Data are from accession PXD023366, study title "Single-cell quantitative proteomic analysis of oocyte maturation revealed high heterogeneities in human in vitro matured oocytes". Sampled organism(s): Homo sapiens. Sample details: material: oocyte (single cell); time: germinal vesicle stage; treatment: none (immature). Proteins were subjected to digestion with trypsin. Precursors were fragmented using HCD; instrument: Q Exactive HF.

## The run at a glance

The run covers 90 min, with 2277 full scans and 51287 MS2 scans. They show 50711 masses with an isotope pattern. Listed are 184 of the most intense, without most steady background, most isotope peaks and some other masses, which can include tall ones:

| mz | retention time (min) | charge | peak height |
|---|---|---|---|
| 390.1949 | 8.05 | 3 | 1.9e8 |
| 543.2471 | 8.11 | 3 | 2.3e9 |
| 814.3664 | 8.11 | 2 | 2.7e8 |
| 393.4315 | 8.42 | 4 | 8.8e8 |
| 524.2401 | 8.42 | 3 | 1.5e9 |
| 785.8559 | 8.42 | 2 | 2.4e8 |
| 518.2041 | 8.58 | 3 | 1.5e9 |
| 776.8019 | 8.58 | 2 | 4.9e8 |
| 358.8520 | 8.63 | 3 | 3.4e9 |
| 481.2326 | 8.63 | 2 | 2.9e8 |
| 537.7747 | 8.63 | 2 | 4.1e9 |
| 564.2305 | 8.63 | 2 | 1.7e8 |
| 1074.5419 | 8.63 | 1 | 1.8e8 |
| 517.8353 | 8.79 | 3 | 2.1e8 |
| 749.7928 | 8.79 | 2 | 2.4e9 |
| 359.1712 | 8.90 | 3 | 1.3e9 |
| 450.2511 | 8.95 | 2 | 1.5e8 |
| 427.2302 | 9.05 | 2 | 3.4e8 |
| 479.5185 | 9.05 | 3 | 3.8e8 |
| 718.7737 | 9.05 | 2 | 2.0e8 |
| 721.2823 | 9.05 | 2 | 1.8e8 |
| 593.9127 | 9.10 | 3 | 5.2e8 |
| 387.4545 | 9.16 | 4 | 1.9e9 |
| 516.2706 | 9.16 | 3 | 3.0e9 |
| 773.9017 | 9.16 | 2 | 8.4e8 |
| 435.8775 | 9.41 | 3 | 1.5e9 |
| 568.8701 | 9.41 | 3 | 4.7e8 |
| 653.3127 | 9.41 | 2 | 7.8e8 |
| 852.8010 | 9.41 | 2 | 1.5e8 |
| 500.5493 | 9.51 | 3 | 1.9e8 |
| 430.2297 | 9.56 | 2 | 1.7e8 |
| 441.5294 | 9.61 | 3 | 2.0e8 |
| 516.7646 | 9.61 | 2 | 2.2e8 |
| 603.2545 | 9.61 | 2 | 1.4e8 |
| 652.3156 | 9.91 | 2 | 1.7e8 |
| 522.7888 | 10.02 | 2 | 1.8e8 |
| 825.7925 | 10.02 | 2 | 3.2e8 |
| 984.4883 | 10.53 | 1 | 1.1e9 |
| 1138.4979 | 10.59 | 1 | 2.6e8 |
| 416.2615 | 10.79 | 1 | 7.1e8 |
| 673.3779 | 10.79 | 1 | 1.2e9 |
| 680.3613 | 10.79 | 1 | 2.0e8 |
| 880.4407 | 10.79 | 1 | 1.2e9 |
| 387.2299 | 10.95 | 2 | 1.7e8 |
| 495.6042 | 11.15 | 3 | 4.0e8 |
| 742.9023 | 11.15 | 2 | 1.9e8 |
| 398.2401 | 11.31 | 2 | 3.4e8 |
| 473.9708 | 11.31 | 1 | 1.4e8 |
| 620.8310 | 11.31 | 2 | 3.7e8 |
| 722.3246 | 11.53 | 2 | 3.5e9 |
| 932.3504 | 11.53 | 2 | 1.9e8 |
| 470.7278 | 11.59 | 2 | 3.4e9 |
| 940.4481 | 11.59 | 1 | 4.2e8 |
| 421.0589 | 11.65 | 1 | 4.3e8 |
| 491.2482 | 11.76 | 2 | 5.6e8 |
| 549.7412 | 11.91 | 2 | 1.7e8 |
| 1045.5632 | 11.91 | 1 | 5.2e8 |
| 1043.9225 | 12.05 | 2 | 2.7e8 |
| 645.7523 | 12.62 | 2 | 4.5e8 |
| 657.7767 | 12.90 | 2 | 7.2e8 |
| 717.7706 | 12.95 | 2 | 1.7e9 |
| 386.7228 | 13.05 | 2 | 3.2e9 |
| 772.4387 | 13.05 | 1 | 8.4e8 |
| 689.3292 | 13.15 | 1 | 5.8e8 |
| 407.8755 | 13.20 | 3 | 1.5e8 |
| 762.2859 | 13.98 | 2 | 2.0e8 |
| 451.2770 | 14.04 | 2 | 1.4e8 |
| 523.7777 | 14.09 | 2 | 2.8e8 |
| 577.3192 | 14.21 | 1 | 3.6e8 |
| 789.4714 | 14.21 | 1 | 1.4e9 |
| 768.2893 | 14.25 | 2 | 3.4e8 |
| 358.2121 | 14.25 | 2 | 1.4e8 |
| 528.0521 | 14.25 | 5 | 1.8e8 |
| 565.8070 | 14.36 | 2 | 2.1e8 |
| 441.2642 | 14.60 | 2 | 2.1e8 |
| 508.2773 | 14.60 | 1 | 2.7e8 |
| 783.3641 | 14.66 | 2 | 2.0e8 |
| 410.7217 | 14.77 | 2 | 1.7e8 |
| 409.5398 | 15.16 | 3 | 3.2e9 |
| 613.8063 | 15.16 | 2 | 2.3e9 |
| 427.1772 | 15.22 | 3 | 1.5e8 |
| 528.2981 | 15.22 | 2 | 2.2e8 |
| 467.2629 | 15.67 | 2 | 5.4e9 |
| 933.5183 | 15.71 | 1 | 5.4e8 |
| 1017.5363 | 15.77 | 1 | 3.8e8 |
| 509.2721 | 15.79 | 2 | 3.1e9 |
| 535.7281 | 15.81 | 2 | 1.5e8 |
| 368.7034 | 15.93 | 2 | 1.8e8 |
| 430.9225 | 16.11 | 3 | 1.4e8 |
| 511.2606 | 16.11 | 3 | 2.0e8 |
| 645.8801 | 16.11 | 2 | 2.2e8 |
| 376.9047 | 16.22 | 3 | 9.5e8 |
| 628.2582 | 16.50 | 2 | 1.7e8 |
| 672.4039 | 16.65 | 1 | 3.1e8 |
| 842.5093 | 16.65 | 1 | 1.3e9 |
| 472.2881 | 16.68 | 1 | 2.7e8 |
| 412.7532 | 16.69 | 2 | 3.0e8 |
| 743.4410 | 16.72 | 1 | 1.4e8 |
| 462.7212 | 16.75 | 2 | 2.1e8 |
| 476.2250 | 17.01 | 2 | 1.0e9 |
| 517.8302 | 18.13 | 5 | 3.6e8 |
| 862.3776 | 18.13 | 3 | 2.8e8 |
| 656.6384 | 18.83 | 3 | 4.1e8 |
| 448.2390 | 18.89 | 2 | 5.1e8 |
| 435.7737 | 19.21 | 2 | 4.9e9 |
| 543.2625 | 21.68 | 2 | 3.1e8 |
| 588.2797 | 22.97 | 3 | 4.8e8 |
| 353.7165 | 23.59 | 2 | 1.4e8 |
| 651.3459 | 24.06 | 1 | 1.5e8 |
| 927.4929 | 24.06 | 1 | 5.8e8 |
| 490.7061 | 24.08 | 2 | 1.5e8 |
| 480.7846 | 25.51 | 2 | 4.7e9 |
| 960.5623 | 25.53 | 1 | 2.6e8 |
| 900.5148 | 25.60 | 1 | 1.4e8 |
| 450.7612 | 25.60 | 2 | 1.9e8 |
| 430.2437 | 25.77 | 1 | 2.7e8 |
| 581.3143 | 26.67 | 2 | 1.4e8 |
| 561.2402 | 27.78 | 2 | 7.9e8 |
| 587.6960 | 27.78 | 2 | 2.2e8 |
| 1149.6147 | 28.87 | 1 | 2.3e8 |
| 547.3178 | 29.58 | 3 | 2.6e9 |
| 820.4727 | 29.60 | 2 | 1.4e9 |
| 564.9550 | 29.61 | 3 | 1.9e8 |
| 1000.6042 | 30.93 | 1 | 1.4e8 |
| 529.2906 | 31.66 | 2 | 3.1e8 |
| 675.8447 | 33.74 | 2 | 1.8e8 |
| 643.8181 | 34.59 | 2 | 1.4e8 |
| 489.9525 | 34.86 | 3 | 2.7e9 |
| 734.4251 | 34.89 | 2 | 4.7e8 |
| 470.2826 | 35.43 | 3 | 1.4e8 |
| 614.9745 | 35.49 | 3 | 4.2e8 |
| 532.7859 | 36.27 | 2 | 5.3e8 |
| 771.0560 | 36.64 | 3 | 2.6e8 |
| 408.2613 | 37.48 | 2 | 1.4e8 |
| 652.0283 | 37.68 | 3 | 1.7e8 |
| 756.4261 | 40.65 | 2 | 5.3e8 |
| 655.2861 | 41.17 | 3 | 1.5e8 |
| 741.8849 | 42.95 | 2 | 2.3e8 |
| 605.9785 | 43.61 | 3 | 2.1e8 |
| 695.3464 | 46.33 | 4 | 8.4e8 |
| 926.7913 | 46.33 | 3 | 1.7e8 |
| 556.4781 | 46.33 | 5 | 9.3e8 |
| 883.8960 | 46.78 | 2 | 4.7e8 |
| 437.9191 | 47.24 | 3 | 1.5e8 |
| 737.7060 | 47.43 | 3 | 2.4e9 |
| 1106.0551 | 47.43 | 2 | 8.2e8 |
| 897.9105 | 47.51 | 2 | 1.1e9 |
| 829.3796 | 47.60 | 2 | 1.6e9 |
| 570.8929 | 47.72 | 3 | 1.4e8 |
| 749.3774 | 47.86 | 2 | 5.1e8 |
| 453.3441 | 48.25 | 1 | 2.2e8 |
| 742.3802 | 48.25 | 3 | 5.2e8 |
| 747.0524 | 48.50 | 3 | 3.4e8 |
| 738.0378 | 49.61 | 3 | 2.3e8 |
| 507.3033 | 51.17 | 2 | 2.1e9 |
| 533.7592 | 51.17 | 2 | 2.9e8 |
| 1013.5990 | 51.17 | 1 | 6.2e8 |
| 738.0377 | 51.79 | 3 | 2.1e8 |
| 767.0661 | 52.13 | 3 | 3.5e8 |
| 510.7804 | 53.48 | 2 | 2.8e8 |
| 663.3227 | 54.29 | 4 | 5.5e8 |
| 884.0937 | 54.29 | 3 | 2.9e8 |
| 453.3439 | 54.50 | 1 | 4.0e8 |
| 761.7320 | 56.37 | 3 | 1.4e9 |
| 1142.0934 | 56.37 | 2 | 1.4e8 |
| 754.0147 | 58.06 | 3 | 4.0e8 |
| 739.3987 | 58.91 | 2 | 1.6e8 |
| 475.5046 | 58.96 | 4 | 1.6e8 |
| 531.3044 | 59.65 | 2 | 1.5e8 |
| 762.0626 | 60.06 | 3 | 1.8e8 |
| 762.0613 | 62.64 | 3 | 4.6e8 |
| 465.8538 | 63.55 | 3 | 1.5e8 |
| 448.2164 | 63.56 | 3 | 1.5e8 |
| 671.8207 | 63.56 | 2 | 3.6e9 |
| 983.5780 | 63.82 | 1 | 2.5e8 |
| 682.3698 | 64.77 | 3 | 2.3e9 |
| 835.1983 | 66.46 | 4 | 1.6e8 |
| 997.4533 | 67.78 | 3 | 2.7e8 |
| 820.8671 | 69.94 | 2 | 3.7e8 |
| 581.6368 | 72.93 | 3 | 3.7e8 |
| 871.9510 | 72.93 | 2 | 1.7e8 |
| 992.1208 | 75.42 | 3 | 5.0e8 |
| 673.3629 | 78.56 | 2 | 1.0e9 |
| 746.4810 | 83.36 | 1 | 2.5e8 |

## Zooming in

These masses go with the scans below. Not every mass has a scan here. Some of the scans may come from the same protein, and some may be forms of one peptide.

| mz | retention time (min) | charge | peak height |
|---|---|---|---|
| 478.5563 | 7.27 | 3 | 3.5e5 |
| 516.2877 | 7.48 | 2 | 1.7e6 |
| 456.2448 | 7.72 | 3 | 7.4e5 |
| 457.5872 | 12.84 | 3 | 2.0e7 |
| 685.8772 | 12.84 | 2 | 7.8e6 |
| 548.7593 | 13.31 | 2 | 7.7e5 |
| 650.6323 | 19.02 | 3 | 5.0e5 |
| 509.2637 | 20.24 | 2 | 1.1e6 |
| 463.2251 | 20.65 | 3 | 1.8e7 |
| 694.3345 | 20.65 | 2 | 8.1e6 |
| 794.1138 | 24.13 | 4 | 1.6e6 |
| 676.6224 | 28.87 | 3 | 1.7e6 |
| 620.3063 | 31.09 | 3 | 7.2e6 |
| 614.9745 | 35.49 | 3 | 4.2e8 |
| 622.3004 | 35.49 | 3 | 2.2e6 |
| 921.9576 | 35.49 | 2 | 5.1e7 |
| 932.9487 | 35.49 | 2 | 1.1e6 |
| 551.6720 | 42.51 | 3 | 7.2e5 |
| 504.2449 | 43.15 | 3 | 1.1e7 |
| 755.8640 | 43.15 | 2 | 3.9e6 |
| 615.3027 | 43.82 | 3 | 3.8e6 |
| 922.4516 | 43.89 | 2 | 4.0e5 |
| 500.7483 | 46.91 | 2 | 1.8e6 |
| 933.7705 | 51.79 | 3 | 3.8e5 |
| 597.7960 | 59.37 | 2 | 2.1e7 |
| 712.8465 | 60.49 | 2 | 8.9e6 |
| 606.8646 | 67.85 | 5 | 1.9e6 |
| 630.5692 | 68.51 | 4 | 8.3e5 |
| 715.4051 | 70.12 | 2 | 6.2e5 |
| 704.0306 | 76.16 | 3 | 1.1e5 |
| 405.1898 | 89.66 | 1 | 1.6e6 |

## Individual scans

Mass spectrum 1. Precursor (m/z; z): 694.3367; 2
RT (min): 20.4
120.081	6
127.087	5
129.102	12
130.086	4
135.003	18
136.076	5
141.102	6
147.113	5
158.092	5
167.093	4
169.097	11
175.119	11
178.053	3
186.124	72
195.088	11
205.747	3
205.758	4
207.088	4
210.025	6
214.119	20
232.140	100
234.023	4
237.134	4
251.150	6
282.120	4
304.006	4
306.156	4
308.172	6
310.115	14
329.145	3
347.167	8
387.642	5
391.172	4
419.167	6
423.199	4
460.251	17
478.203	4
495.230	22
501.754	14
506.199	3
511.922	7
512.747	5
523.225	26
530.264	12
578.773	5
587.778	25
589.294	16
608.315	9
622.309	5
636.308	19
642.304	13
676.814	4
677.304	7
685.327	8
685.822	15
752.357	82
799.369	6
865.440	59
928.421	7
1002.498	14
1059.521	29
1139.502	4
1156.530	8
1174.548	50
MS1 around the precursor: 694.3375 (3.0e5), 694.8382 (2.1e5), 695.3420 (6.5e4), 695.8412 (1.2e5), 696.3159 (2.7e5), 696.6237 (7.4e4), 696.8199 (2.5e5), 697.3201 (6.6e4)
Interpretation: NVDGHLYELDGR [0.99]
Source protein: Ubiquitin carboxyl-terminal hydrolase isozyme L1 (UCHL1, P09936)
Interpreted peaks: 232.140 [y2], 752.357 [y6], 186.124 [a2], 865.440 [y7], 1174.548 [y10], 1059.521 [y9], 523.225 [b5], 587.778 [y10^2], 495.230 [a5], 214.119 [b2], 636.308 [b6], 460.251 [y4], 589.294 [y5], 685.822 [precursor-NH3^2], 501.754 [y8^2], 1002.498 [y8], 310.115 [internal DGH], 530.264 [y9^2], 195.088 [internal GH], 175.119 [y1], 608.315 [a6], 1156.530 [b10], 685.327 [precursor-H2O^2], 347.167 [y3], 928.421 [b8], 308.172 [internal GHL], 799.369 [b7], 251.150 [internal HL], 158.092 [y1-NH3], 136.076 [imm(Y)], 578.773 [b10^2], 423.199 [internal DGHL], 1139.502 [b10-NH3], 167.093 [internal GH-CO], 329.145 [b3], 506.199 [b5-NH3]

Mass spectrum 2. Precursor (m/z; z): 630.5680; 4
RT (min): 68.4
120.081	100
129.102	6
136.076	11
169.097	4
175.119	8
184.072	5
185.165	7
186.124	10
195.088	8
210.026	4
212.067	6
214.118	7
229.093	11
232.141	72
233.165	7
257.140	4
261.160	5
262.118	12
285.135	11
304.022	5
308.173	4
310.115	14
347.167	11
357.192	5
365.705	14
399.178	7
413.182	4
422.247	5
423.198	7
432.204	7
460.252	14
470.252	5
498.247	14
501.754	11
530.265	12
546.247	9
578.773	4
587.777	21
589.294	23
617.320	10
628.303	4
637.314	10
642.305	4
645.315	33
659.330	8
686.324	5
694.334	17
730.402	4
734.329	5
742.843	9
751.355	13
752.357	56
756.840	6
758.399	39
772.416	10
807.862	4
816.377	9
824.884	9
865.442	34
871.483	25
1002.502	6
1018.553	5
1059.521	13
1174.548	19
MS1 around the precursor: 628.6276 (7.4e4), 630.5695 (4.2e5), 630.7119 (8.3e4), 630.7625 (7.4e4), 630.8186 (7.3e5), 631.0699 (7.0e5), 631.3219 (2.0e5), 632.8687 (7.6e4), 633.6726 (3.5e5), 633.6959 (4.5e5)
Against scan 1, this peptide measures about 1131.58 Da heavier. The peaks in common include that scan's y6, y7, y8, y8^2, y9, y9^2, y10 and y10^2.
Interpretation: VNFHFILFNNVDGHLYELDGR [0.99]
Source protein: Ubiquitin carboxyl-terminal hydrolase isozyme L1 (UCHL1, P09936)
Interpreted peaks: 120.081 [imm(F)], 232.141 [y2], 752.357 [y6], 758.399 [b6], 865.442 [y7], 645.315 [b5], 871.483 [b7], 589.294 [y5], 587.777 [y10^2], 1174.548 [y10], 694.334 [y12^2], 310.115 [internal DGH], 498.247 [b4], 460.252 [y4], 751.355 [y13^2], 1059.521 [y9], 262.118 [internal NF], 530.265 [y9^2], 501.754 [y8^2], 347.167 [y3], 229.093 [internal NN], 136.076 [imm(Y)], 285.135 [internal FH], 637.314 [y11^2], 617.320 [a5], 186.124 [a2], 742.843 [y13-NH3^2], 824.884 [y14^2], 816.377 [y14-NH3^2], 546.247 [internal NFHF], 175.119 [y1], 195.088 [internal GH], 233.165 [internal FI-CO], 432.204 [internal FHF], 214.118 [b2], 399.178 [internal NFH], 423.198 [internal DGHL], 1002.502 [y8], 470.252 [a4], 261.160 [internal FI], 1018.553 [b8], 628.303 [y11-H2O^2], 578.773 [y10-H2O^2], 730.402 [a6], 308.173 [internal GHL], 257.140 [internal FH-CO]

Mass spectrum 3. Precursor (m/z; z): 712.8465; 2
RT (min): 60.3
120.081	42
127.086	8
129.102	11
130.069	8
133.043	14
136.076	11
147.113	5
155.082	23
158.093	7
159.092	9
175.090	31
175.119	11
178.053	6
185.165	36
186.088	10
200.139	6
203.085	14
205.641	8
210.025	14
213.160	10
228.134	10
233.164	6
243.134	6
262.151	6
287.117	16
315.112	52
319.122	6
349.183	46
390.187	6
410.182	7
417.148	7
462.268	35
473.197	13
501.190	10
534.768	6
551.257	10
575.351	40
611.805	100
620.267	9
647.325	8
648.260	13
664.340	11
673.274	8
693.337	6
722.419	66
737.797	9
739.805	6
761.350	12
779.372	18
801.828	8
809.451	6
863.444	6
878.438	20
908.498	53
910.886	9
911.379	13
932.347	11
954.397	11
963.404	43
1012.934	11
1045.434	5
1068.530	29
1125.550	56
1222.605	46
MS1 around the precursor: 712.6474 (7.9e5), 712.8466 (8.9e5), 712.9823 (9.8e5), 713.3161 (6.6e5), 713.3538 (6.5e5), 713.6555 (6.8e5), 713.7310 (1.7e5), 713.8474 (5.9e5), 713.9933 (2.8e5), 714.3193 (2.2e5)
Interpretation: MAPGC[+57.0215]WFLISSR [0.99]
Source protein: NACHT, LRR and PYD domains-containing protein 11 (NLRP11, P59045)
Interpreted peaks: 611.805 [y10^2], 722.419 [y6], 1125.550 [y9], 908.498 [y7], 315.112 [internal PGC[+57.0215]], 349.183 [y3], 1222.605 [y10], 120.081 [imm(F)], 575.351 [y5], 462.268 [y4], 175.090 [a2], 1068.530 [y8], 155.082 [internal PG], 203.085 [b2], 133.043 [imm(C(cam))], 648.260 [internal PGC[+57.0215]WF], 175.119 [y1], 501.190 [internal PGC[+57.0215]W], 159.092 [imm(W)], 127.086 [internal PG-CO], 647.325 [y11^2], 158.093 [y1-NH3], 534.768 [y8^2], 262.151 [y2]

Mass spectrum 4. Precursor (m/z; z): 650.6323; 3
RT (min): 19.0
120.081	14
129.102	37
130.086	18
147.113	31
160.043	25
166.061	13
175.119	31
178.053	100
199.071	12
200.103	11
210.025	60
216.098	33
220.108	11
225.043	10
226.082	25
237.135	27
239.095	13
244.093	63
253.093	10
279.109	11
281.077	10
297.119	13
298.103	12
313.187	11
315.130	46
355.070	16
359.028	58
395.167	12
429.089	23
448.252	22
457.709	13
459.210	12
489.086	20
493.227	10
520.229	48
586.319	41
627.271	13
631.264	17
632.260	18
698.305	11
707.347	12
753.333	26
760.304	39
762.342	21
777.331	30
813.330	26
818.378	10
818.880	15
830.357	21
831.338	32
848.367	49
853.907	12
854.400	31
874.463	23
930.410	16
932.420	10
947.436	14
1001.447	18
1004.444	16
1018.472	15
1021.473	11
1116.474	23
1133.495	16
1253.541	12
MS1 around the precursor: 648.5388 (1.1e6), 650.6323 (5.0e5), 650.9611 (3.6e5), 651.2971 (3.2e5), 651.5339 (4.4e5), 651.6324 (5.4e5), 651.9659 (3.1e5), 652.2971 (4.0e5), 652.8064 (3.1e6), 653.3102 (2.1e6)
Interpretation: not identified

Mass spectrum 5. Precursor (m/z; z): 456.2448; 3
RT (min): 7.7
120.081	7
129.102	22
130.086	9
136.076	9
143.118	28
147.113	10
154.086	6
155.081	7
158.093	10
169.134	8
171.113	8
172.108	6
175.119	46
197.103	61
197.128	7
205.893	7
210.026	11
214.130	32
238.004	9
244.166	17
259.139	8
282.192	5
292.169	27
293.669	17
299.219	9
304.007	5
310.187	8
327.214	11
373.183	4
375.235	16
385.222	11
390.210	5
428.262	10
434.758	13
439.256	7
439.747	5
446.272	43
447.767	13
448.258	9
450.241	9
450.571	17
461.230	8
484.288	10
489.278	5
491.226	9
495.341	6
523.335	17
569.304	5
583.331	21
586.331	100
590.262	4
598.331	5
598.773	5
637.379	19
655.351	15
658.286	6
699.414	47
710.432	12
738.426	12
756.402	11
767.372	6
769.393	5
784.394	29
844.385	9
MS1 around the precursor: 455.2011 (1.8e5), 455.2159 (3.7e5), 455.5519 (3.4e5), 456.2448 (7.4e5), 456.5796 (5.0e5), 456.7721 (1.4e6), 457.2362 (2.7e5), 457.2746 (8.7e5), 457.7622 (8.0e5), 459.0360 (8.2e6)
Interpretation: RVEVNGEHATVR [0.99]
Source protein: Tubulin-specific chaperone E (TBCE, Q15813)
Interpreted peaks: 175.119 [y1], 446.272 [y4], 784.394 [b7], 292.169 [y5^2], 583.331 [y5], 450.571 [precursor-NH3^3], 375.235 [y3], 655.351 [b6], 385.222 [b3], 756.402 [a7], 428.262 [y4-H2O], 158.093 [y1-NH3], 484.288 [b4], 450.241 [precursor-H2O^3], 461.230 [b8^2], 120.081 [b2-NH3^2], 767.372 [b7-NH3], 598.331 [b5], 769.393 [y7]
Likely co-fragmented peptide: GRIPVNTR, charge 2, m/z 456.77; its peaks: 214.130 [b2], 327.214 [b3], 390.210 [y3], 489.278 [y4], 523.335 [b5], 586.331 [y5], 637.379 [b6], 699.414 [y6], 738.426 [b7]

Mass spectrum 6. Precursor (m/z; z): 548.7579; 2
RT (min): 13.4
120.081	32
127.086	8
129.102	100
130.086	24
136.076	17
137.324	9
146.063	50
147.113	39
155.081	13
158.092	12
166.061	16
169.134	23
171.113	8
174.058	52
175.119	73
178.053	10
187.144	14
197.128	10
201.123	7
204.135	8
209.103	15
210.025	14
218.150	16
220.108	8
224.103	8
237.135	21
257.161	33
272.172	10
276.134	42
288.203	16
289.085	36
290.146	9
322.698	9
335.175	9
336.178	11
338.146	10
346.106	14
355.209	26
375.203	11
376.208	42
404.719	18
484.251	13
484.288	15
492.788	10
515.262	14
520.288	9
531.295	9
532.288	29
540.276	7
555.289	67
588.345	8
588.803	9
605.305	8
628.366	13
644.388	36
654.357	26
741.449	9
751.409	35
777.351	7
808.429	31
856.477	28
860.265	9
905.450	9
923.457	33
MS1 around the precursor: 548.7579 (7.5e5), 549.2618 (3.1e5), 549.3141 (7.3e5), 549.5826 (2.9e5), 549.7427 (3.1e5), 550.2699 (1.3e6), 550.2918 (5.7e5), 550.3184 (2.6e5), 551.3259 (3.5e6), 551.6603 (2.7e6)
Interpretation: [+42.0106]-MDGPVAEHAK [0.99]
Source protein: Serine dehydratase-like (SDSL, Q96GA7)
Interpreted peaks: 129.102 [y1-H2O], 555.289 [y5], 174.058 [b1], 146.063 [a1], 376.208 [y7^2], 147.113 [y1], 289.085 [b2], 751.409 [y7], 923.457 [y9], 808.429 [y8], 355.209 [y3], 654.357 [y6], 130.086 [y1-NH3], 169.134 [internal PV-CO], 404.719 [y8^2], 218.150 [y2], 209.103 [internal HA], 346.106 [b3], 484.251 [y4], 155.081 [internal GP], 338.146 [internal AEH], 197.128 [internal PV], 905.450 [y9-H2O], 171.113 [internal VA], 127.086 [internal GP-CO], 605.305 [internal PVAEHA], 201.123 [y2-NH3]

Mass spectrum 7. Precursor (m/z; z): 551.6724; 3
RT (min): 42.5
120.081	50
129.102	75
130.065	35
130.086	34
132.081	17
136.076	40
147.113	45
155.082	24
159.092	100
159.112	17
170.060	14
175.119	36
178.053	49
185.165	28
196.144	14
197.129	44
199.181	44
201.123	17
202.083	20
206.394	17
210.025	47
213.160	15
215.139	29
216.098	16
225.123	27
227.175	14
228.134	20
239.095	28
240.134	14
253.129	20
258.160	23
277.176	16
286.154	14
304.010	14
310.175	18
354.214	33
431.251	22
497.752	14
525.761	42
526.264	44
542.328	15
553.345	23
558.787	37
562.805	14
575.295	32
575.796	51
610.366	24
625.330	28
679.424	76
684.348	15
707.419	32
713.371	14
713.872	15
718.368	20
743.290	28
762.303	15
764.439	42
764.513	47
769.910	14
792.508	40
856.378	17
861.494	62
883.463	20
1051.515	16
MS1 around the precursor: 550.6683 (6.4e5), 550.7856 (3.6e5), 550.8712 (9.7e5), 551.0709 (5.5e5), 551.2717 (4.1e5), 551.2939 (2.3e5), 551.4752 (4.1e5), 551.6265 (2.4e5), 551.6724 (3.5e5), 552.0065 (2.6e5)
Interpretation: VRPVLNLPGPGPALPR [0.90]
Source protein: Uncharacterized protein MISP3 (MISP3, Q96FF7)
Interpreted peaks: 679.424 [b6], 861.494 [y9], 120.081 [b2-NH3^2], 764.513 [a7], 764.439 [y8], 792.508 [b7], 175.119 [y1], 354.214 [y7^2], 707.419 [y7], 610.366 [y6], 553.345 [y5], 431.251 [y9^2], 277.176 [y5^2]

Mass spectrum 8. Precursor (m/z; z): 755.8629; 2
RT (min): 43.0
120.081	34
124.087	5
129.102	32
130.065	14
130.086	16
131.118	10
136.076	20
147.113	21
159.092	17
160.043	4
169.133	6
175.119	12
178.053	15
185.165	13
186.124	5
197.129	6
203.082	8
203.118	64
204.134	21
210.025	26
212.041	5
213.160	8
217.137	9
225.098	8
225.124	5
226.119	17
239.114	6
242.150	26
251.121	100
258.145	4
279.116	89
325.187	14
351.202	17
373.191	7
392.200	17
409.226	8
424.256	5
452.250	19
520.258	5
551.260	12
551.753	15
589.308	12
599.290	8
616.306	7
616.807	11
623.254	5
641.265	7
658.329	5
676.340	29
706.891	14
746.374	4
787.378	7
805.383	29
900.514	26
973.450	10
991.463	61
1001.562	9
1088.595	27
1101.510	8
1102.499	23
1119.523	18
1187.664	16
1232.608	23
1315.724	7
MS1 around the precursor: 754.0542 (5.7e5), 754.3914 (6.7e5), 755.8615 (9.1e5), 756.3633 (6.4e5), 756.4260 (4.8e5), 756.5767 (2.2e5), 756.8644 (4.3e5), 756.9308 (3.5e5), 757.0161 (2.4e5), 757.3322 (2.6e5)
Interpretation: FMLQWESHTFGK [0.99]
Source protein: NACHT, LRR and PYD domains-containing protein 11 (NLRP11, P59045)
Interpreted peaks: 251.121 [a2], 279.116 [b2], 991.463 [y8], 120.081 [imm(F)], 129.102 [y1-H2O], 805.383 [y7], 676.340 [y6], 242.150 [internal LQ], 1232.608 [y10], 1102.499 [y9-NH3], 147.113 [y1], 204.134 [y2], 452.250 [y4], 1119.523 [y9], 392.200 [b3], 159.092 [imm(W)], 351.202 [y3], 130.086 [y1-NH3], 551.753 [y9-NH3^2], 589.308 [y5], 551.260 [y9-H2O^2], 616.807 [y10^2], 973.450 [y8-H2O], 1101.510 [y9-H2O], 225.098 [internal SH], 787.378 [y7-H2O], 373.191 [internal MLQ], 239.114 [internal HT], 520.258 [b4], 186.124 [y2-H2O], 658.329 [y6-H2O]
Likely co-fragmented peptide: VPQVSTPTLVEVSR, charge 2, m/z 756.43; its peaks: 175.119 [y1], 197.129 [b2], 325.187 [b3], 424.256 [b4], 900.514 [y8], 1001.562 [y9], 1088.595 [y10], 1187.664 [y11], 1315.724 [y12]

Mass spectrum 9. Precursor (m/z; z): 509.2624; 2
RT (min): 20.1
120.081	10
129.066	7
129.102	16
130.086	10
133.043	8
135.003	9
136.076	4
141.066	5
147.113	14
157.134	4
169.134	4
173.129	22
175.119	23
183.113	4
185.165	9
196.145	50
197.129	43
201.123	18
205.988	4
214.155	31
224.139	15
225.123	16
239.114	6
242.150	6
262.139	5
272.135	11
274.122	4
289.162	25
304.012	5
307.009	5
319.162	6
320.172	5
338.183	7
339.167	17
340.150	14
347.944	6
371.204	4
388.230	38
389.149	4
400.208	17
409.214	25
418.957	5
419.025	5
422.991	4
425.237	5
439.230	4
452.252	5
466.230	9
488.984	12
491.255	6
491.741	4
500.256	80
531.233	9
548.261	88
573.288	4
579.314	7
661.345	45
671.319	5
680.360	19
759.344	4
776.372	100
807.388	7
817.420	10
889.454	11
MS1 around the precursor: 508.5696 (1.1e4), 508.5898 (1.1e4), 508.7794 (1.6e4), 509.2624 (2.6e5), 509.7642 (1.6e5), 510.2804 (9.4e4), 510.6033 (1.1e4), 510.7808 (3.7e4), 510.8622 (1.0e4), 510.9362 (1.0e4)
Interpretation: QLDLC[+57.0215]VNR [0.99]
Source protein: NACHT, LRR and PYD domains-containing protein 11 (NLRP11, P59045)
Interpreted peaks: 776.372 [y6], 548.261 [y4], 500.256 [precursor-H2O^2], 661.345 [y5], 388.230 [y3], 214.155 [a2], 289.162 [y2], 175.119 [y1], 339.167 [b3-H2O], 225.123 [b2-NH3], 224.139 [b2-H2O], 340.150 [b3-NH3], 272.135 [y2-NH3], 889.454 [y7], 531.233 [y4-NH3], 133.043 [imm(C(cam))], 242.150 [b2], 452.252 [b4-H2O], 371.204 [y3-NH3], 759.344 [y6-NH3], 389.149 [internal DLC[+57.0215]], 274.122 [internal LC[+57.0215]]
Likely co-fragmented peptide: SLHTLFGDK, charge 2, m/z 509.27; its peaks: 147.113 [y1], 201.123 [b2], 262.139 [y2], 319.162 [y3], 338.183 [b3], 439.230 [b4], 466.230 [y4], 579.314 [y5], 680.360 [y6], 817.420 [y7]

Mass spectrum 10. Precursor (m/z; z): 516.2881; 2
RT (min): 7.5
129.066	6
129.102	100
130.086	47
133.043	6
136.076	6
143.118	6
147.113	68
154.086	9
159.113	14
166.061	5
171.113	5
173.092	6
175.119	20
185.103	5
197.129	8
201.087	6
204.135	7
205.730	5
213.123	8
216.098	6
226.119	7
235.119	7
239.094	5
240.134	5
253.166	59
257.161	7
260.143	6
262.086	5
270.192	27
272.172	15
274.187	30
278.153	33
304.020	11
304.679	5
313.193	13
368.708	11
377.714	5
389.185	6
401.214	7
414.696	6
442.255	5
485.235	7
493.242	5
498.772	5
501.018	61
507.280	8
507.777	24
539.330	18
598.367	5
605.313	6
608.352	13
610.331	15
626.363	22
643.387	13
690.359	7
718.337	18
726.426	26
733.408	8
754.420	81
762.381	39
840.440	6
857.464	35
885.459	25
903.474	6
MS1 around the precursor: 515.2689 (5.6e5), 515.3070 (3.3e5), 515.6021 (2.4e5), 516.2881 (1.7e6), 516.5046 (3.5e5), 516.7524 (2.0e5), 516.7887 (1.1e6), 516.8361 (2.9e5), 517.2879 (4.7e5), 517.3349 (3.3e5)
Interpretation: IRPTASQMK [0.98]
Source protein: NACHT, LRR and PYD domains-containing protein 11 (NLRP11, P59045)
Interpreted peaks: 129.102 [y1-H2O], 754.420 [b7], 147.113 [y1], 253.166 [b2-NH3], 130.086 [y1-NH3], 762.381 [y7], 857.464 [a8], 278.153 [y2], 270.192 [b2], 726.426 [a7], 885.459 [b8], 507.777 [precursor-NH3^2], 626.363 [b6], 539.330 [b5], 608.352 [b6-H2O], 368.708 [b7-H2O^2], 507.280 [precursor-H2O^2], 485.235 [internal PTASQ], 173.092 [internal TA], 389.185 [y3-NH3], 260.143 [y2-H2O], 216.098 [internal SQ], 493.242 [y4], 598.367 [a6], 304.679 [b6-H2O^2], 377.714 [b7^2]

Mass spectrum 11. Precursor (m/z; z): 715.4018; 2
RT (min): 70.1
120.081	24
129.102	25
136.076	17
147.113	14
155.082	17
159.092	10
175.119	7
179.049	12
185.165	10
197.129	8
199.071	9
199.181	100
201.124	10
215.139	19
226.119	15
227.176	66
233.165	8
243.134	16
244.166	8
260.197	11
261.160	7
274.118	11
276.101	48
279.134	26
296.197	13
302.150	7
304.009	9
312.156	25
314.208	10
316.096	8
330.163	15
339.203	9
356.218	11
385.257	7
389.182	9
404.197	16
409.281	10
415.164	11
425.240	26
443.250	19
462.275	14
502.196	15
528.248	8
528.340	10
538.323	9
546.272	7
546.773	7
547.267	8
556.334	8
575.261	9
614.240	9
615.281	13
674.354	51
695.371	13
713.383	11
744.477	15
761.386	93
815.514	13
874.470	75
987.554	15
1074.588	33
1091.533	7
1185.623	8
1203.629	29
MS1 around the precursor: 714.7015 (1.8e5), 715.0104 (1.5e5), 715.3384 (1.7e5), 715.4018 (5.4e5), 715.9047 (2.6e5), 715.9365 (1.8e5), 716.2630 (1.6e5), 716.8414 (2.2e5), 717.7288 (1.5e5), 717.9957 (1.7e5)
Interpretation: LLESLISPDCVLK [0.99]
Source protein: NACHT, LRR and PYD domains-containing protein 11 (NLRP11, P59045)
Interpreted peaks: 199.181 [a2], 761.386 [y7], 874.470 [y8], 227.176 [b2], 674.354 [y6], 1074.588 [y10], 1203.629 [y11], 425.240 [b4-H2O], 312.156 [internal LES-H2O], 129.102 [y1-H2O], 215.139 [internal LE-CO], 443.250 [b4], 243.134 [internal LE], 987.554 [y9], 330.163 [internal LES], 462.275 [y4], 147.113 [y1], 296.197 [internal SLI-H2O], 356.218 [b3], 260.197 [y2], 415.164 [internal PDCV], 201.124 [internal SL], 528.340 [a5], 314.208 [internal SLI], 538.323 [b5-H2O], 556.334 [b5], 316.096 [internal PDC], 528.248 [internal PDCVL], 1185.623 [y11-H2O]

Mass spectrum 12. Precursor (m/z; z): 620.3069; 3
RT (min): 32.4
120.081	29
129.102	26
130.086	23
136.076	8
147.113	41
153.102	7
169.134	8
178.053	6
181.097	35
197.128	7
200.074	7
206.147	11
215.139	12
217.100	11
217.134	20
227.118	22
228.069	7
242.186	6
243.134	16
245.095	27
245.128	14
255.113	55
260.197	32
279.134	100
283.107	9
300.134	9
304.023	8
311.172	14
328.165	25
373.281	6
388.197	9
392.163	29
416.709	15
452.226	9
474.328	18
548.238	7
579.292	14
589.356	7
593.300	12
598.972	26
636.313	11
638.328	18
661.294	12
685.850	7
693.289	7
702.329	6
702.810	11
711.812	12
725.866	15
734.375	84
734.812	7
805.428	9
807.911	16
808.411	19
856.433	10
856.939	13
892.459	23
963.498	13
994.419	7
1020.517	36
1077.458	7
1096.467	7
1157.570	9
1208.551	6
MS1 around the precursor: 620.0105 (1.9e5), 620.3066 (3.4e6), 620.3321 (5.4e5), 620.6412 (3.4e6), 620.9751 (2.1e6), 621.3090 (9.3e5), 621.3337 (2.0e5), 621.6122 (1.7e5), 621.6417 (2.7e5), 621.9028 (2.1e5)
Interpretation: M[+15.9949]PFPVNHGASSEDTLLK [0.99]
Source protein: Ubiquitin carboxyl-terminal hydrolase isozyme L1 (UCHL1, P09936)
Interpreted peaks: 734.375 [y14^2], 147.113 [y1], 1020.517 [y10], 181.097 [b2-CH4SO], 260.197 [y2], 120.081 [imm(F)], 392.163 [b3], 245.095 [b2], 598.972 [precursor-CH4SO^3], 129.102 [y1-H2O], 328.165 [b3-CH4SO], 130.086 [y1-NH3], 892.459 [y8], 217.134 [internal PF-CO], 808.411 [y15^2 iso1], 638.328 [b6-CH4SO], 474.328 [y4], 807.911 [y15^2], 725.866 [y14-NH3^2], 311.172 [internal PVN], 579.292 [y11^2], 245.128 [internal PF], 963.498 [y9], 856.939 [y16^2 iso1], 215.139 [internal TL], 636.313 [y12^2], 217.100 [a2], 856.433 [y16^2], 805.428 [y7], 1157.570 [y11], 169.134 [internal PV-CO], 685.850 [y13^2], 693.289 [b13^2], 589.356 [y5], 734.812 [b14-H2O^2], 197.128 [internal PV], 702.329 [b6], 242.186 [y2-H2O], 373.281 [y3]

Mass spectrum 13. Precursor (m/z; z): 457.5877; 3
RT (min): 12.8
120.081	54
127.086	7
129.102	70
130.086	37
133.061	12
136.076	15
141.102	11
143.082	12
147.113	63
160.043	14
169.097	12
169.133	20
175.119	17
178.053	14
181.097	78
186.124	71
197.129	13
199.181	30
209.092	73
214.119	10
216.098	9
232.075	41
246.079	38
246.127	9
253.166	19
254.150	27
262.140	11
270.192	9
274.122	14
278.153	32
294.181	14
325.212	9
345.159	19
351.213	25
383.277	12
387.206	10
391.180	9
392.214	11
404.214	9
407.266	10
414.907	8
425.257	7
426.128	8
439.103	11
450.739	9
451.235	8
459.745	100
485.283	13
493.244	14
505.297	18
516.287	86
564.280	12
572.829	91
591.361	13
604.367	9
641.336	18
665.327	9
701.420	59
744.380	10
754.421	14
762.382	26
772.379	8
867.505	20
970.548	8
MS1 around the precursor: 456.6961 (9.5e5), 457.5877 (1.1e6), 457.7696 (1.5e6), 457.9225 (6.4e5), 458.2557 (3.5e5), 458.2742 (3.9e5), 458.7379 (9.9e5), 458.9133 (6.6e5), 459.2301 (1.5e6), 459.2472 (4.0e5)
Compared with scan 10, this peptide measures about 339.18 Da heavier. Shared peaks include scan 10's y1, y2, y4 and y7.
Interpretation: EPLIRPTASQMK [0.99]
Source protein: NACHT, LRR and PYD domains-containing protein 11 (NLRP11, P59045)
Interpreted peaks: 459.745 [y8^2], 572.829 [y10^2], 516.287 [y9^2], 209.092 [b2-H2O], 129.102 [y1-H2O], 147.113 [y1], 130.086 [y1-NH3], 278.153 [y2], 762.382 [y7], 493.244 [y4], 591.361 [b5-H2O], 383.277 [internal LIR], 564.280 [y5], 450.739 [y8-H2O^2], 665.327 [y6], 451.235 [y8-NH3^2]

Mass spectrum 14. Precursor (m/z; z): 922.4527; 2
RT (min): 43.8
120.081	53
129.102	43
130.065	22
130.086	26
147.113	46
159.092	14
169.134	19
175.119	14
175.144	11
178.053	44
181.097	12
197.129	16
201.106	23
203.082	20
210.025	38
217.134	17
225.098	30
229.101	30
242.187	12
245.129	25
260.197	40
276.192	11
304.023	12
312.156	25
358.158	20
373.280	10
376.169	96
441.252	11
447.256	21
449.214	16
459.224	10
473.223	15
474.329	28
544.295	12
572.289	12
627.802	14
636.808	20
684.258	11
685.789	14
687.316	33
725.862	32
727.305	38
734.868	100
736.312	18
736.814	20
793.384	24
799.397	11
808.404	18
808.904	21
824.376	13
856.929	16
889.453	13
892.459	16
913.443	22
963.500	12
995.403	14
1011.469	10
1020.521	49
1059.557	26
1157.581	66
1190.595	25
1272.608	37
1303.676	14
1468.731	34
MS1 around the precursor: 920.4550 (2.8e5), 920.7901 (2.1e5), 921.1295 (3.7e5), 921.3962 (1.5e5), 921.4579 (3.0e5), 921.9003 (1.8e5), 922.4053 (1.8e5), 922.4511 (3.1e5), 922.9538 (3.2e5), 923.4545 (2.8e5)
Against scan 12, the neutral mass is about 15.01 Da lighter. Shared peaks include scan 12's y1, y2, y3, y4, y8, y9, y10 and y11. Moved by the same mass, divided by the ion's charge: that scan's b6 to 687.316, b13^2 to 685.789.
Interpretation: MPFPVN[+0.9840]HGASSEDTLLK [0.99]
Source protein: Ubiquitin carboxyl-terminal hydrolase isozyme L1 (UCHL1, P09936)
Interpreted peaks: 734.868 [y14^2], 376.169 [b3], 1157.581 [y11], 120.081 [imm(F)], 1020.521 [y10], 147.113 [y1], 129.102 [y1-H2O], 260.197 [y2], 727.305 [b14-H2O^2], 1272.608 [y12], 1468.731 [y14], 687.316 [b6], 725.862 [y14-H2O^2], 229.101 [b2], 474.329 [y4], 130.086 [y1-NH3], 245.129 [internal PF], 312.156 [internal PVN[+0.9840]], 201.106 [a2], 913.443 [precursor-H2O^2], 808.904 [y15^2 iso1], 358.158 [b3-H2O], 636.808 [y12^2], 736.814 [b14^2 iso1], 169.134 [internal PV-CO], 736.312 [b14^2], 808.404 [y15^2], 217.134 [internal PF-CO], 856.929 [y16^2], 197.129 [internal PV], 449.214 [internal PVN[+0.9840]H], 892.459 [y8], 473.223 [b4], 627.802 [y12-H2O^2], 685.789 [b13^2], 824.376 [b7], 242.187 [y2-H2O], 544.295 [a5], 572.289 [b5], 963.500 [y9], 441.252 [internal PFPV], 799.397 [y15-H2O^2], 459.224 [internal FPVN[+0.9840]], 373.280 [y3]

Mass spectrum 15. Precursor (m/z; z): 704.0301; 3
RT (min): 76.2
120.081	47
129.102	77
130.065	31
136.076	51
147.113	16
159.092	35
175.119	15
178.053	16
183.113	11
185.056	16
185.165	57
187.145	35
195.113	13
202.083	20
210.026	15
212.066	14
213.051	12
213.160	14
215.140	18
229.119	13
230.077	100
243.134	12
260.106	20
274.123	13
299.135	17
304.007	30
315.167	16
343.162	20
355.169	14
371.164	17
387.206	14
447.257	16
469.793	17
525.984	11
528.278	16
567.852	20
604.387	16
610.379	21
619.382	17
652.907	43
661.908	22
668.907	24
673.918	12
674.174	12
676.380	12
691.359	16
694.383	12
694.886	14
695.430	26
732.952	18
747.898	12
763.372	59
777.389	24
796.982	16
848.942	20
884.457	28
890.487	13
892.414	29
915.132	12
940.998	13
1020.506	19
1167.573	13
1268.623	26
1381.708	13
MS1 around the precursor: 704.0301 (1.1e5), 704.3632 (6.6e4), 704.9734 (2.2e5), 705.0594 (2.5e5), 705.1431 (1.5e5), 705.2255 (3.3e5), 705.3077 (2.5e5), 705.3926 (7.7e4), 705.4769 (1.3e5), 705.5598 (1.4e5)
Interpretation: DNIACVILTFKEPFGTEGR [0.99]
Source protein: Glucose-6-phosphate 1-dehydrogenase (G6PD, P11413)
Interpreted peaks: 230.077 [b2], 763.372 [y7], 120.081 [imm(F)], 892.414 [y8], 884.457 [y16^2], 1268.623 [y11], 848.942 [y15^2], 343.162 [b3], 202.083 [a2], 1020.506 [y9], 315.167 [a3], 691.359 [y12^2], 175.119 [y1], 212.066 [b2-H2O], 387.206 [internal IACV], 1381.708 [y12], 940.998 [y17^2], 274.123 [internal ACV], 1167.573 [y10], 213.051 [b2-NH3], 747.898 [y13^2]

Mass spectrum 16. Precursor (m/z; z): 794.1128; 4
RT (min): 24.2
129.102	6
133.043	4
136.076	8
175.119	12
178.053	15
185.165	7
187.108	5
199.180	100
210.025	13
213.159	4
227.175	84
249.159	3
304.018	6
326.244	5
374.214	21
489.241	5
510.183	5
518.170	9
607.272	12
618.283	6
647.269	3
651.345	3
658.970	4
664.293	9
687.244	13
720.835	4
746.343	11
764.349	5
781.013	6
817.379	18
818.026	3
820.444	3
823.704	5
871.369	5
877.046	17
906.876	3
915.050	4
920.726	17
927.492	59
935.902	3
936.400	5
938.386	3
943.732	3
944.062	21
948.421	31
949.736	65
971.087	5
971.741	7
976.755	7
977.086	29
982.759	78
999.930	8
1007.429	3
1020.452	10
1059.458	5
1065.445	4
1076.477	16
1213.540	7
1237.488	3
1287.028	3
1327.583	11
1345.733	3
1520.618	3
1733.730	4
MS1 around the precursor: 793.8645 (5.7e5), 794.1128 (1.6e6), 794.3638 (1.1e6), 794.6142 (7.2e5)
Interpretation: LLVSMC[+57.0215]QGN[+0.9840]RDENQSINHQMAQEDAQR [0.40] or LLVSMC[+57.0215]QGNRDENQSINHQMAQEDAQR isolated at M+1 [0.25] or LLVSMC[+57.0215]QGNRDEN[+0.9840]QSINHQMAQEDAQR [0.20] or LLVSMC[+57.0215]Q[+0.9840]GNRDENQSINHQMAQEDAQR [0.05]
Source protein: Annexin A7 (ANXA7, P20073)
Interpreted peaks under the best match: 199.180 [a2], 227.175 [b2], 948.421 [y8], 374.214 [y3], 817.379 [y7], 1076.477 [y9], 175.119 [y1], 607.272 [y10^2], 746.343 [y6], 1327.583 [y11], 664.293 [y11^2], 185.165 [internal LV-CO], 1213.540 [y10], 618.283 [y5], 764.349 [y13^2], 326.244 [b3], 1059.458 [y9-NH3], 489.241 [y4], 187.108 [internal VS], 133.043 [imm(C(cam))], 720.835 [y12^2], 213.159 [internal LV], 1007.429 [y17^2]

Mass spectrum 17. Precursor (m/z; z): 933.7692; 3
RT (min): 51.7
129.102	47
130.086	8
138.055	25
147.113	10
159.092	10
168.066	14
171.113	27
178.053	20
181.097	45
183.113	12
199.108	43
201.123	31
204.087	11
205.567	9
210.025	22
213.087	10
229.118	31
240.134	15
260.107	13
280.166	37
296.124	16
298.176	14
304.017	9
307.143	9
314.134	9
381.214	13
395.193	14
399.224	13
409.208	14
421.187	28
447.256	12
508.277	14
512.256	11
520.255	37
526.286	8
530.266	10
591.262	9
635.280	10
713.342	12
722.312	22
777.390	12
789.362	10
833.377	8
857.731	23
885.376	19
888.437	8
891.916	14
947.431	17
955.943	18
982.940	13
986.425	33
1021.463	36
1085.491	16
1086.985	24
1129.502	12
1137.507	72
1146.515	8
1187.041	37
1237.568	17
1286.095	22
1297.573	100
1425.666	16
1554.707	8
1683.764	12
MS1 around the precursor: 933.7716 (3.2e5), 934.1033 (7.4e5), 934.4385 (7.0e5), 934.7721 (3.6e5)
Interpretation: IDPTVTMMQVEEKPDVTYSDVGGC[+57.0215]K [0.99]
Source protein: 26S proteasome regulatory subunit 7 (PSMC2, P35998)
Interpreted peaks: 1297.573 [y12], 1137.507 [y20^2], 129.102 [y1-H2O], 181.097 [internal PT-H2O], 199.108 [internal PT], 1187.041 [y21^2], 520.255 [y5], 1021.463 [y18^2], 986.425 [y9], 201.123 [a2], 229.118 [b2], 421.187 [y4], 171.113 [internal PT-CO], 1086.985 [y19^2], 857.731 [y23^3], 722.312 [y7], 1286.095 [y23^2], 885.376 [y8], 955.943 [y17^2], 1237.568 [y22^2], 947.431 [y17-NH3^2], 1085.491 [y10], 1425.666 [y13], 296.124 [internal DPT-H2O], 409.208 [b4-H2O], 298.176 [a3], 891.916 [y16^2], 508.277 [b5-H2O], 260.107 [internal MQ], 399.224 [internal PTVT], 1683.764 [y15], 713.342 [y13^2], 147.113 [y1], 213.087 [internal DP], 635.280 [y6], 530.266 [internal PTVTM], 307.143 [y2], 314.134 [internal DPT], 833.377 [y15-H2O^2], 526.286 [b5], 130.086 [y1-NH3], 1554.707 [y14]

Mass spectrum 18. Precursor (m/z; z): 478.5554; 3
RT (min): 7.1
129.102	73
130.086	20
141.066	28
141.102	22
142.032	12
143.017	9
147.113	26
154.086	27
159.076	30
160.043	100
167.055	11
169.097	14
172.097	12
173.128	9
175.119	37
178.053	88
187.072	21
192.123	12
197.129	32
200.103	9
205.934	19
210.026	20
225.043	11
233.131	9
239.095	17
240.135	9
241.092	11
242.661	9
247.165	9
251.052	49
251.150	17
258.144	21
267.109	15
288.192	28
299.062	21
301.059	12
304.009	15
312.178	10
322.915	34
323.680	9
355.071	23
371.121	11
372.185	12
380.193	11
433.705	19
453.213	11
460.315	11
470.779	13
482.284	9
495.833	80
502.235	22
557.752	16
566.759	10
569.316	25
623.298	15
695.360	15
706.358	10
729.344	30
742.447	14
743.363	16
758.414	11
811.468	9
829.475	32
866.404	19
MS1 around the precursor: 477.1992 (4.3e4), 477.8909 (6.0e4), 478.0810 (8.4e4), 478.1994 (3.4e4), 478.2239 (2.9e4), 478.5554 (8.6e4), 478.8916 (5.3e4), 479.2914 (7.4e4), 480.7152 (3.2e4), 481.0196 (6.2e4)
Interpretation: PASTNSDDVRDEK [0.60] or anything else [0.40]
Source protein: Glucose-6-phosphate 1-dehydrogenase (G6PD, P11413), if the peptide is right
Interpreted peaks: 129.102 [y1-H2O], 147.113 [y1], 141.102 [a2], 258.144 [y2-H2O], 130.086 [y1-NH3], 743.363 [y6-H2O], 169.097 [b2], 372.185 [y6-H2O^2], 453.213 [b5-H2O], 323.680 [y5^2]

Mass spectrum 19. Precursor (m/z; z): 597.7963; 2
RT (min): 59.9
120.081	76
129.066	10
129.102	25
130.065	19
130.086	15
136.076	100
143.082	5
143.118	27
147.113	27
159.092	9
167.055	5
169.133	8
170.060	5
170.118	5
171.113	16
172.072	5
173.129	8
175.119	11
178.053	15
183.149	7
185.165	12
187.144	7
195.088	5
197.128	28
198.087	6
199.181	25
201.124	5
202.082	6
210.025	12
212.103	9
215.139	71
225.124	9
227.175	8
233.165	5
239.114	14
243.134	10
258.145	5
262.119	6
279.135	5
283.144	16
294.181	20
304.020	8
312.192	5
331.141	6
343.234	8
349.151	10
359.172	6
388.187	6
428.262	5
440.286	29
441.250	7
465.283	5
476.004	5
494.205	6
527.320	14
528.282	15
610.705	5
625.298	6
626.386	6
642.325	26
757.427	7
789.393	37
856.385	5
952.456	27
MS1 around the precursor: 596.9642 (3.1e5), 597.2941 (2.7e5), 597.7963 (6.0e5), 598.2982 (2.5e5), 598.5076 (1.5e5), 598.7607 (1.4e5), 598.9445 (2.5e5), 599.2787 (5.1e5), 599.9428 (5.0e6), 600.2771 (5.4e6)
Interpretation: EIYFNSFFK [0.99]
Source protein: NACHT, LRR and PYD domains-containing protein 11 (NLRP11, P59045)
Interpreted peaks: 136.076 [imm(Y)], 120.081 [imm(F)], 215.139 [a2], 789.393 [y6], 147.113 [y1], 952.456 [y7], 642.325 [y5], 129.102 [y1-H2O], 294.181 [y2], 130.086 [y1-NH3], 528.282 [y4], 349.151 [internal FNS], 243.134 [b2], 225.124 [b2-H2O], 441.250 [y3], 388.187 [b3-H2O], 202.082 [internal NS], 262.119 [internal FN], 625.298 [y5-NH3], 331.141 [internal FNS-H2O]

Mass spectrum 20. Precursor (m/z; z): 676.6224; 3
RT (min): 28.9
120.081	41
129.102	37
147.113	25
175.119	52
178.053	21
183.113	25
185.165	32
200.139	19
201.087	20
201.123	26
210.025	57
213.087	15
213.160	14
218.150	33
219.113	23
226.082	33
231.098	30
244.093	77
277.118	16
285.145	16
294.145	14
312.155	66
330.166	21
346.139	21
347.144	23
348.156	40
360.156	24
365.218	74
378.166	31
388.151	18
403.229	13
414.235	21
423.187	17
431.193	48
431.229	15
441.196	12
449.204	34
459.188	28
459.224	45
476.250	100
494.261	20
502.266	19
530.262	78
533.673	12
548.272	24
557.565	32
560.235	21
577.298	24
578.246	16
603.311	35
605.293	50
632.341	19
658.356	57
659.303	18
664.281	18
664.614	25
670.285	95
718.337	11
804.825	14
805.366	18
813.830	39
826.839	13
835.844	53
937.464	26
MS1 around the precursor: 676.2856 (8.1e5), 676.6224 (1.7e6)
Interpretation: not identified

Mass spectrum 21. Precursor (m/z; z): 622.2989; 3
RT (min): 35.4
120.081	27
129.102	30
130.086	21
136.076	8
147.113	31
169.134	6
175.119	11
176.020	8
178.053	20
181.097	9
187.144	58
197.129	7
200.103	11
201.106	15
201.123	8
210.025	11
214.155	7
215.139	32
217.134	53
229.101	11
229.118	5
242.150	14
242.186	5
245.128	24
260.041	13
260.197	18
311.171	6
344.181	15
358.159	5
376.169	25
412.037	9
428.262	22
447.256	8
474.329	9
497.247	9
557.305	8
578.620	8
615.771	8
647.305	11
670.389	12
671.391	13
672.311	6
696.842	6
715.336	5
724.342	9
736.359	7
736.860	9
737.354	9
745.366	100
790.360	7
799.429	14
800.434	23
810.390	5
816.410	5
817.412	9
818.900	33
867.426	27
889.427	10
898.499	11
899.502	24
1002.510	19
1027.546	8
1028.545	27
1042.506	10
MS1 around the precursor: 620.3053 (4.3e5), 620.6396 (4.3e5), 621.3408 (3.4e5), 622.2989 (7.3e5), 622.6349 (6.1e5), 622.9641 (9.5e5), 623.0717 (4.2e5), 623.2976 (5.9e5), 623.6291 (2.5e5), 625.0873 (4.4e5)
Relative to scan 12, this peptide measures about 5.98 Da heavier. Recurring here: that scan's y1, y2 and y4.
Interpretation: MPFPVNHGASSEDTLLK with a sodium ion in place of a proton (+21.982 Da); the site is not settled [0.90]
Source protein: Ubiquitin carboxyl-terminal hydrolase isozyme L1 (UCHL1, P09936)
Interpreted peaks: 745.366 [y14^2], 187.144 [y3^2], 217.134 [internal PF-CO], 818.900 [y15^2], 215.139 [internal TL], 147.113 [y1], 129.102 [y1-H2O], 867.426 [y16^2], 120.081 [imm(F)], 376.169 [b3], 245.128 [internal PF], 130.086 [y1-NH3], 260.197 [y2], 201.106 [a2], 229.101 [b2], 647.305 [y12^2], 1042.506 [y10], 474.329 [y4], 736.860 [y14-NH3^2], 497.247 [y14^3], 578.620 [y16^3], 736.359 [y14-H2O^2], 197.129 [internal PV], 169.134 [internal PV-CO], 696.842 [y13^2], 311.171 [internal PVN], 810.390 [y7-NH3], 358.159 [b3-H2O], 242.186 [y2-H2O]

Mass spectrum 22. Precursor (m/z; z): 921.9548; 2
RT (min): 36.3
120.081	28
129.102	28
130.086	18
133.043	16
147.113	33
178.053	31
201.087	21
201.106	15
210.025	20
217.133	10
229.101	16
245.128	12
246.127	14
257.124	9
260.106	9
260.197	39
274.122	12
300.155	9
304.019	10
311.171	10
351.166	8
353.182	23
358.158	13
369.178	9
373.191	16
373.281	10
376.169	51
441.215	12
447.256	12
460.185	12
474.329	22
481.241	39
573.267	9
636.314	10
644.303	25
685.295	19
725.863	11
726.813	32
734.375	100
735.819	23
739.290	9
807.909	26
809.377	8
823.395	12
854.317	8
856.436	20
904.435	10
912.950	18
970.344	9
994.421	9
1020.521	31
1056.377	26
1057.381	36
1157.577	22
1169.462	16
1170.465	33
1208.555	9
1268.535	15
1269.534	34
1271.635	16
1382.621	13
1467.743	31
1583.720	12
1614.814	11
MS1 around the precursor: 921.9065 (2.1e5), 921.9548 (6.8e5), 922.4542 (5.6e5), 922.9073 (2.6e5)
Relative to scan 14, this peptide measures about 1.00 Da lighter. Shared peaks include that scan's b2, b3, y1, y2, y3, y4, y10 and y11. Moved by the same mass, divided by the ion's charge: scan 14's b7 to 823.395, b13^2 to 685.295, b14^2 to 735.819, y12^2 to 636.314, y14 to 1467.743.
Interpretation: MPFPVNHGASSEDTLLK [0.99]
Source protein: Ubiquitin carboxyl-terminal hydrolase isozyme L1 (UCHL1, P09936)
Interpreted peaks: 734.375 [y14^2], 376.169 [b3], 260.197 [y2], 147.113 [y1], 726.813 [b14-H2O^2], 1020.521 [y10], 1467.743 [y14], 120.081 [imm(F)], 129.102 [y1-H2O], 807.909 [y15^2], 735.819 [b14^2], 474.329 [y4], 1157.577 [y11], 856.436 [y16^2], 685.295 [b13^2], 912.950 [precursor-H2O^2], 130.086 [y1-NH3], 229.101 [b2], 201.106 [a2], 358.158 [b3-H2O], 245.128 [internal PF], 823.395 [b7], 1583.720 [b15], 1614.814 [y15], 725.863 [y14-NH3^2], 311.171 [internal PVN], 636.314 [y12^2], 373.281 [y3], 217.133 [internal PF-CO]

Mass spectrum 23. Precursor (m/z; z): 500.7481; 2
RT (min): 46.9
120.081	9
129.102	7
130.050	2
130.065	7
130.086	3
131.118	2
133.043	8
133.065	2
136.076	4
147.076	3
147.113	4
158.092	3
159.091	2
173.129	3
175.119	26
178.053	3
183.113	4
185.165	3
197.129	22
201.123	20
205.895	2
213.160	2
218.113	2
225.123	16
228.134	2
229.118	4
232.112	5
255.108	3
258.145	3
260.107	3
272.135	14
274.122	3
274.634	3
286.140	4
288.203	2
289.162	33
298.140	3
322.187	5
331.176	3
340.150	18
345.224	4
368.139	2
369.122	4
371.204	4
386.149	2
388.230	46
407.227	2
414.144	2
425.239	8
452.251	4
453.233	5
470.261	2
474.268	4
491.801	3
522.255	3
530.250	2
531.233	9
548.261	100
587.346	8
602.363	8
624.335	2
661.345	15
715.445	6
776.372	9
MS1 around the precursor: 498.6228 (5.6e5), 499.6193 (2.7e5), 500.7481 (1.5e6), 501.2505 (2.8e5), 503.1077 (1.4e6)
Compared with scan 9, this peptide measures about 17.03 Da lighter. Shared peaks include that scan's y1, y2, y3, y4, y5 and y6. Shifted by that mass: scan 9's b2 to 225.123.
Interpretation: [-17.0265]-QLDLC[+57.0215]VNR [0.99]
Source protein: NACHT, LRR and PYD domains-containing protein 11 (NLRP11, P59045)
Interpreted peaks: 548.261 [y4], 388.230 [y3], 289.162 [y2], 175.119 [y1], 197.129 [a2], 201.123 [internal LD-CO], 340.150 [b3], 225.123 [b2], 661.345 [y5], 272.135 [y2-NH3], 776.372 [y6], 531.233 [y4-NH3], 425.239 [a4], 133.043 [imm(C(cam))], 453.233 [b4], 232.112 [internal C[+57.0215]V-CO], 371.204 [y3-NH3], 229.118 [internal LD], 274.634 [y4^2], 158.092 [y1-NH3], 331.176 [y5^2], 260.107 [internal C[+57.0215]V], 274.122 [internal LC[+57.0215]], 530.250 [y4-H2O]

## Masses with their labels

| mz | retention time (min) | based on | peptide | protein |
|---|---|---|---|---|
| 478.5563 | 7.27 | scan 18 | PASTNSDDVRDEK (uncertain) | G6PD, if the peptide is right |
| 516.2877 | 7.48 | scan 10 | IRPTASQMK | NLRP11 |
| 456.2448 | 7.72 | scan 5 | RVEVNGEHATVR | TBCE |
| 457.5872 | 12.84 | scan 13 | EPLIRPTASQMK | NLRP11 |
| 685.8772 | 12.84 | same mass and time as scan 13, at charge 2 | EPLIRPTASQMK | NLRP11 |
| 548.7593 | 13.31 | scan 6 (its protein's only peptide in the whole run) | [+42.0106]-MDGPVAEHAK | SDSL (rests on one peptide) |
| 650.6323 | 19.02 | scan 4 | unlabelled | - |
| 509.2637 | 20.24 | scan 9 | QLDLC[+57.0215]VNR | NLRP11 |
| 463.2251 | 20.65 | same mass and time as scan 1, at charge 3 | NVDGHLYELDGR | UCHL1 |
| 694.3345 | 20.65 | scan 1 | NVDGHLYELDGR | UCHL1 |
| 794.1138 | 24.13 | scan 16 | LLVSMC[+57.0215]QGN[+0.9840]RDENQSINHQMAQEDAQR (modification uncertain) | ANXA7 |
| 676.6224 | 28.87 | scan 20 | unlabelled | - |
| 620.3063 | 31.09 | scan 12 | M[+15.9949]PFPVNHGASSEDTLLK | UCHL1 |
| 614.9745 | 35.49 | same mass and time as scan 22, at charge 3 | MPFPVNHGASSEDTLLK | UCHL1 |
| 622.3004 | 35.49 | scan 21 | MPFPVNHGASSEDTLLK and a sodium ion in place of a proton (+21.982 Da), position not fixed by the fragments | UCHL1 |
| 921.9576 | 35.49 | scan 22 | MPFPVNHGASSEDTLLK | UCHL1 |
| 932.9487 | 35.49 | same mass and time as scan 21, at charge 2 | MPFPVNHGASSEDTLLK with a sodium ion in place of a proton (+21.982 Da); the site is not settled | UCHL1 |
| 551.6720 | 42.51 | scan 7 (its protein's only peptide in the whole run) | VRPVLNLPGPGPALPR | MISP3 (rests on one peptide) |
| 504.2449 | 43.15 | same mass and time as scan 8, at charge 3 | FMLQWESHTFGK | NLRP11 |
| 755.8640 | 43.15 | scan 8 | FMLQWESHTFGK | NLRP11 |
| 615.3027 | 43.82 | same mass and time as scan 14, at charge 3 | MPFPVN[+0.9840]HGASSEDTLLK | UCHL1 |
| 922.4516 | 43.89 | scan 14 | MPFPVN[+0.9840]HGASSEDTLLK | UCHL1 |
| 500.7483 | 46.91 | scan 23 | [-17.0265]-QLDLC[+57.0215]VNR | NLRP11 |
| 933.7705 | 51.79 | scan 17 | IDPTVTMMQVEEKPDVTYSDVGGC[+57.0215]K | PSMC2 |
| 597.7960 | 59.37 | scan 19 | EIYFNSFFK | NLRP11 |
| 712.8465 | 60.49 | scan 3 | MAPGC[+57.0215]WFLISSR | NLRP11 |
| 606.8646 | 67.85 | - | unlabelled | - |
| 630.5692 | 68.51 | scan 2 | VNFHFILFNNVDGHLYELDGR | UCHL1 |
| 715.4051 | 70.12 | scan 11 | LLESLISPDCVLK | NLRP11 |
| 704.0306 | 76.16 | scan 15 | DNIACVILTFKEPFGTEGR | G6PD |
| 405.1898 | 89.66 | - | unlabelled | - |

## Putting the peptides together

- Scans 1, 2, 12, 14, 21 and 22: 3 peptides of Ubiquitin carboxyl-terminal hydrolase isozyme L1 (UCHL1, P09936). These scans cover residues 158-195 of its 223 residues.
- Scans 3, 8, 9, 10, 11, 13, 19 and 23: 7 peptides of NACHT, LRR and PYD domains-containing protein 11 (NLRP11, P59045). These scans cover residues 104-115, 267-278, 306-314, 606-617, 807-814 and 937-949 of its 1033 residues.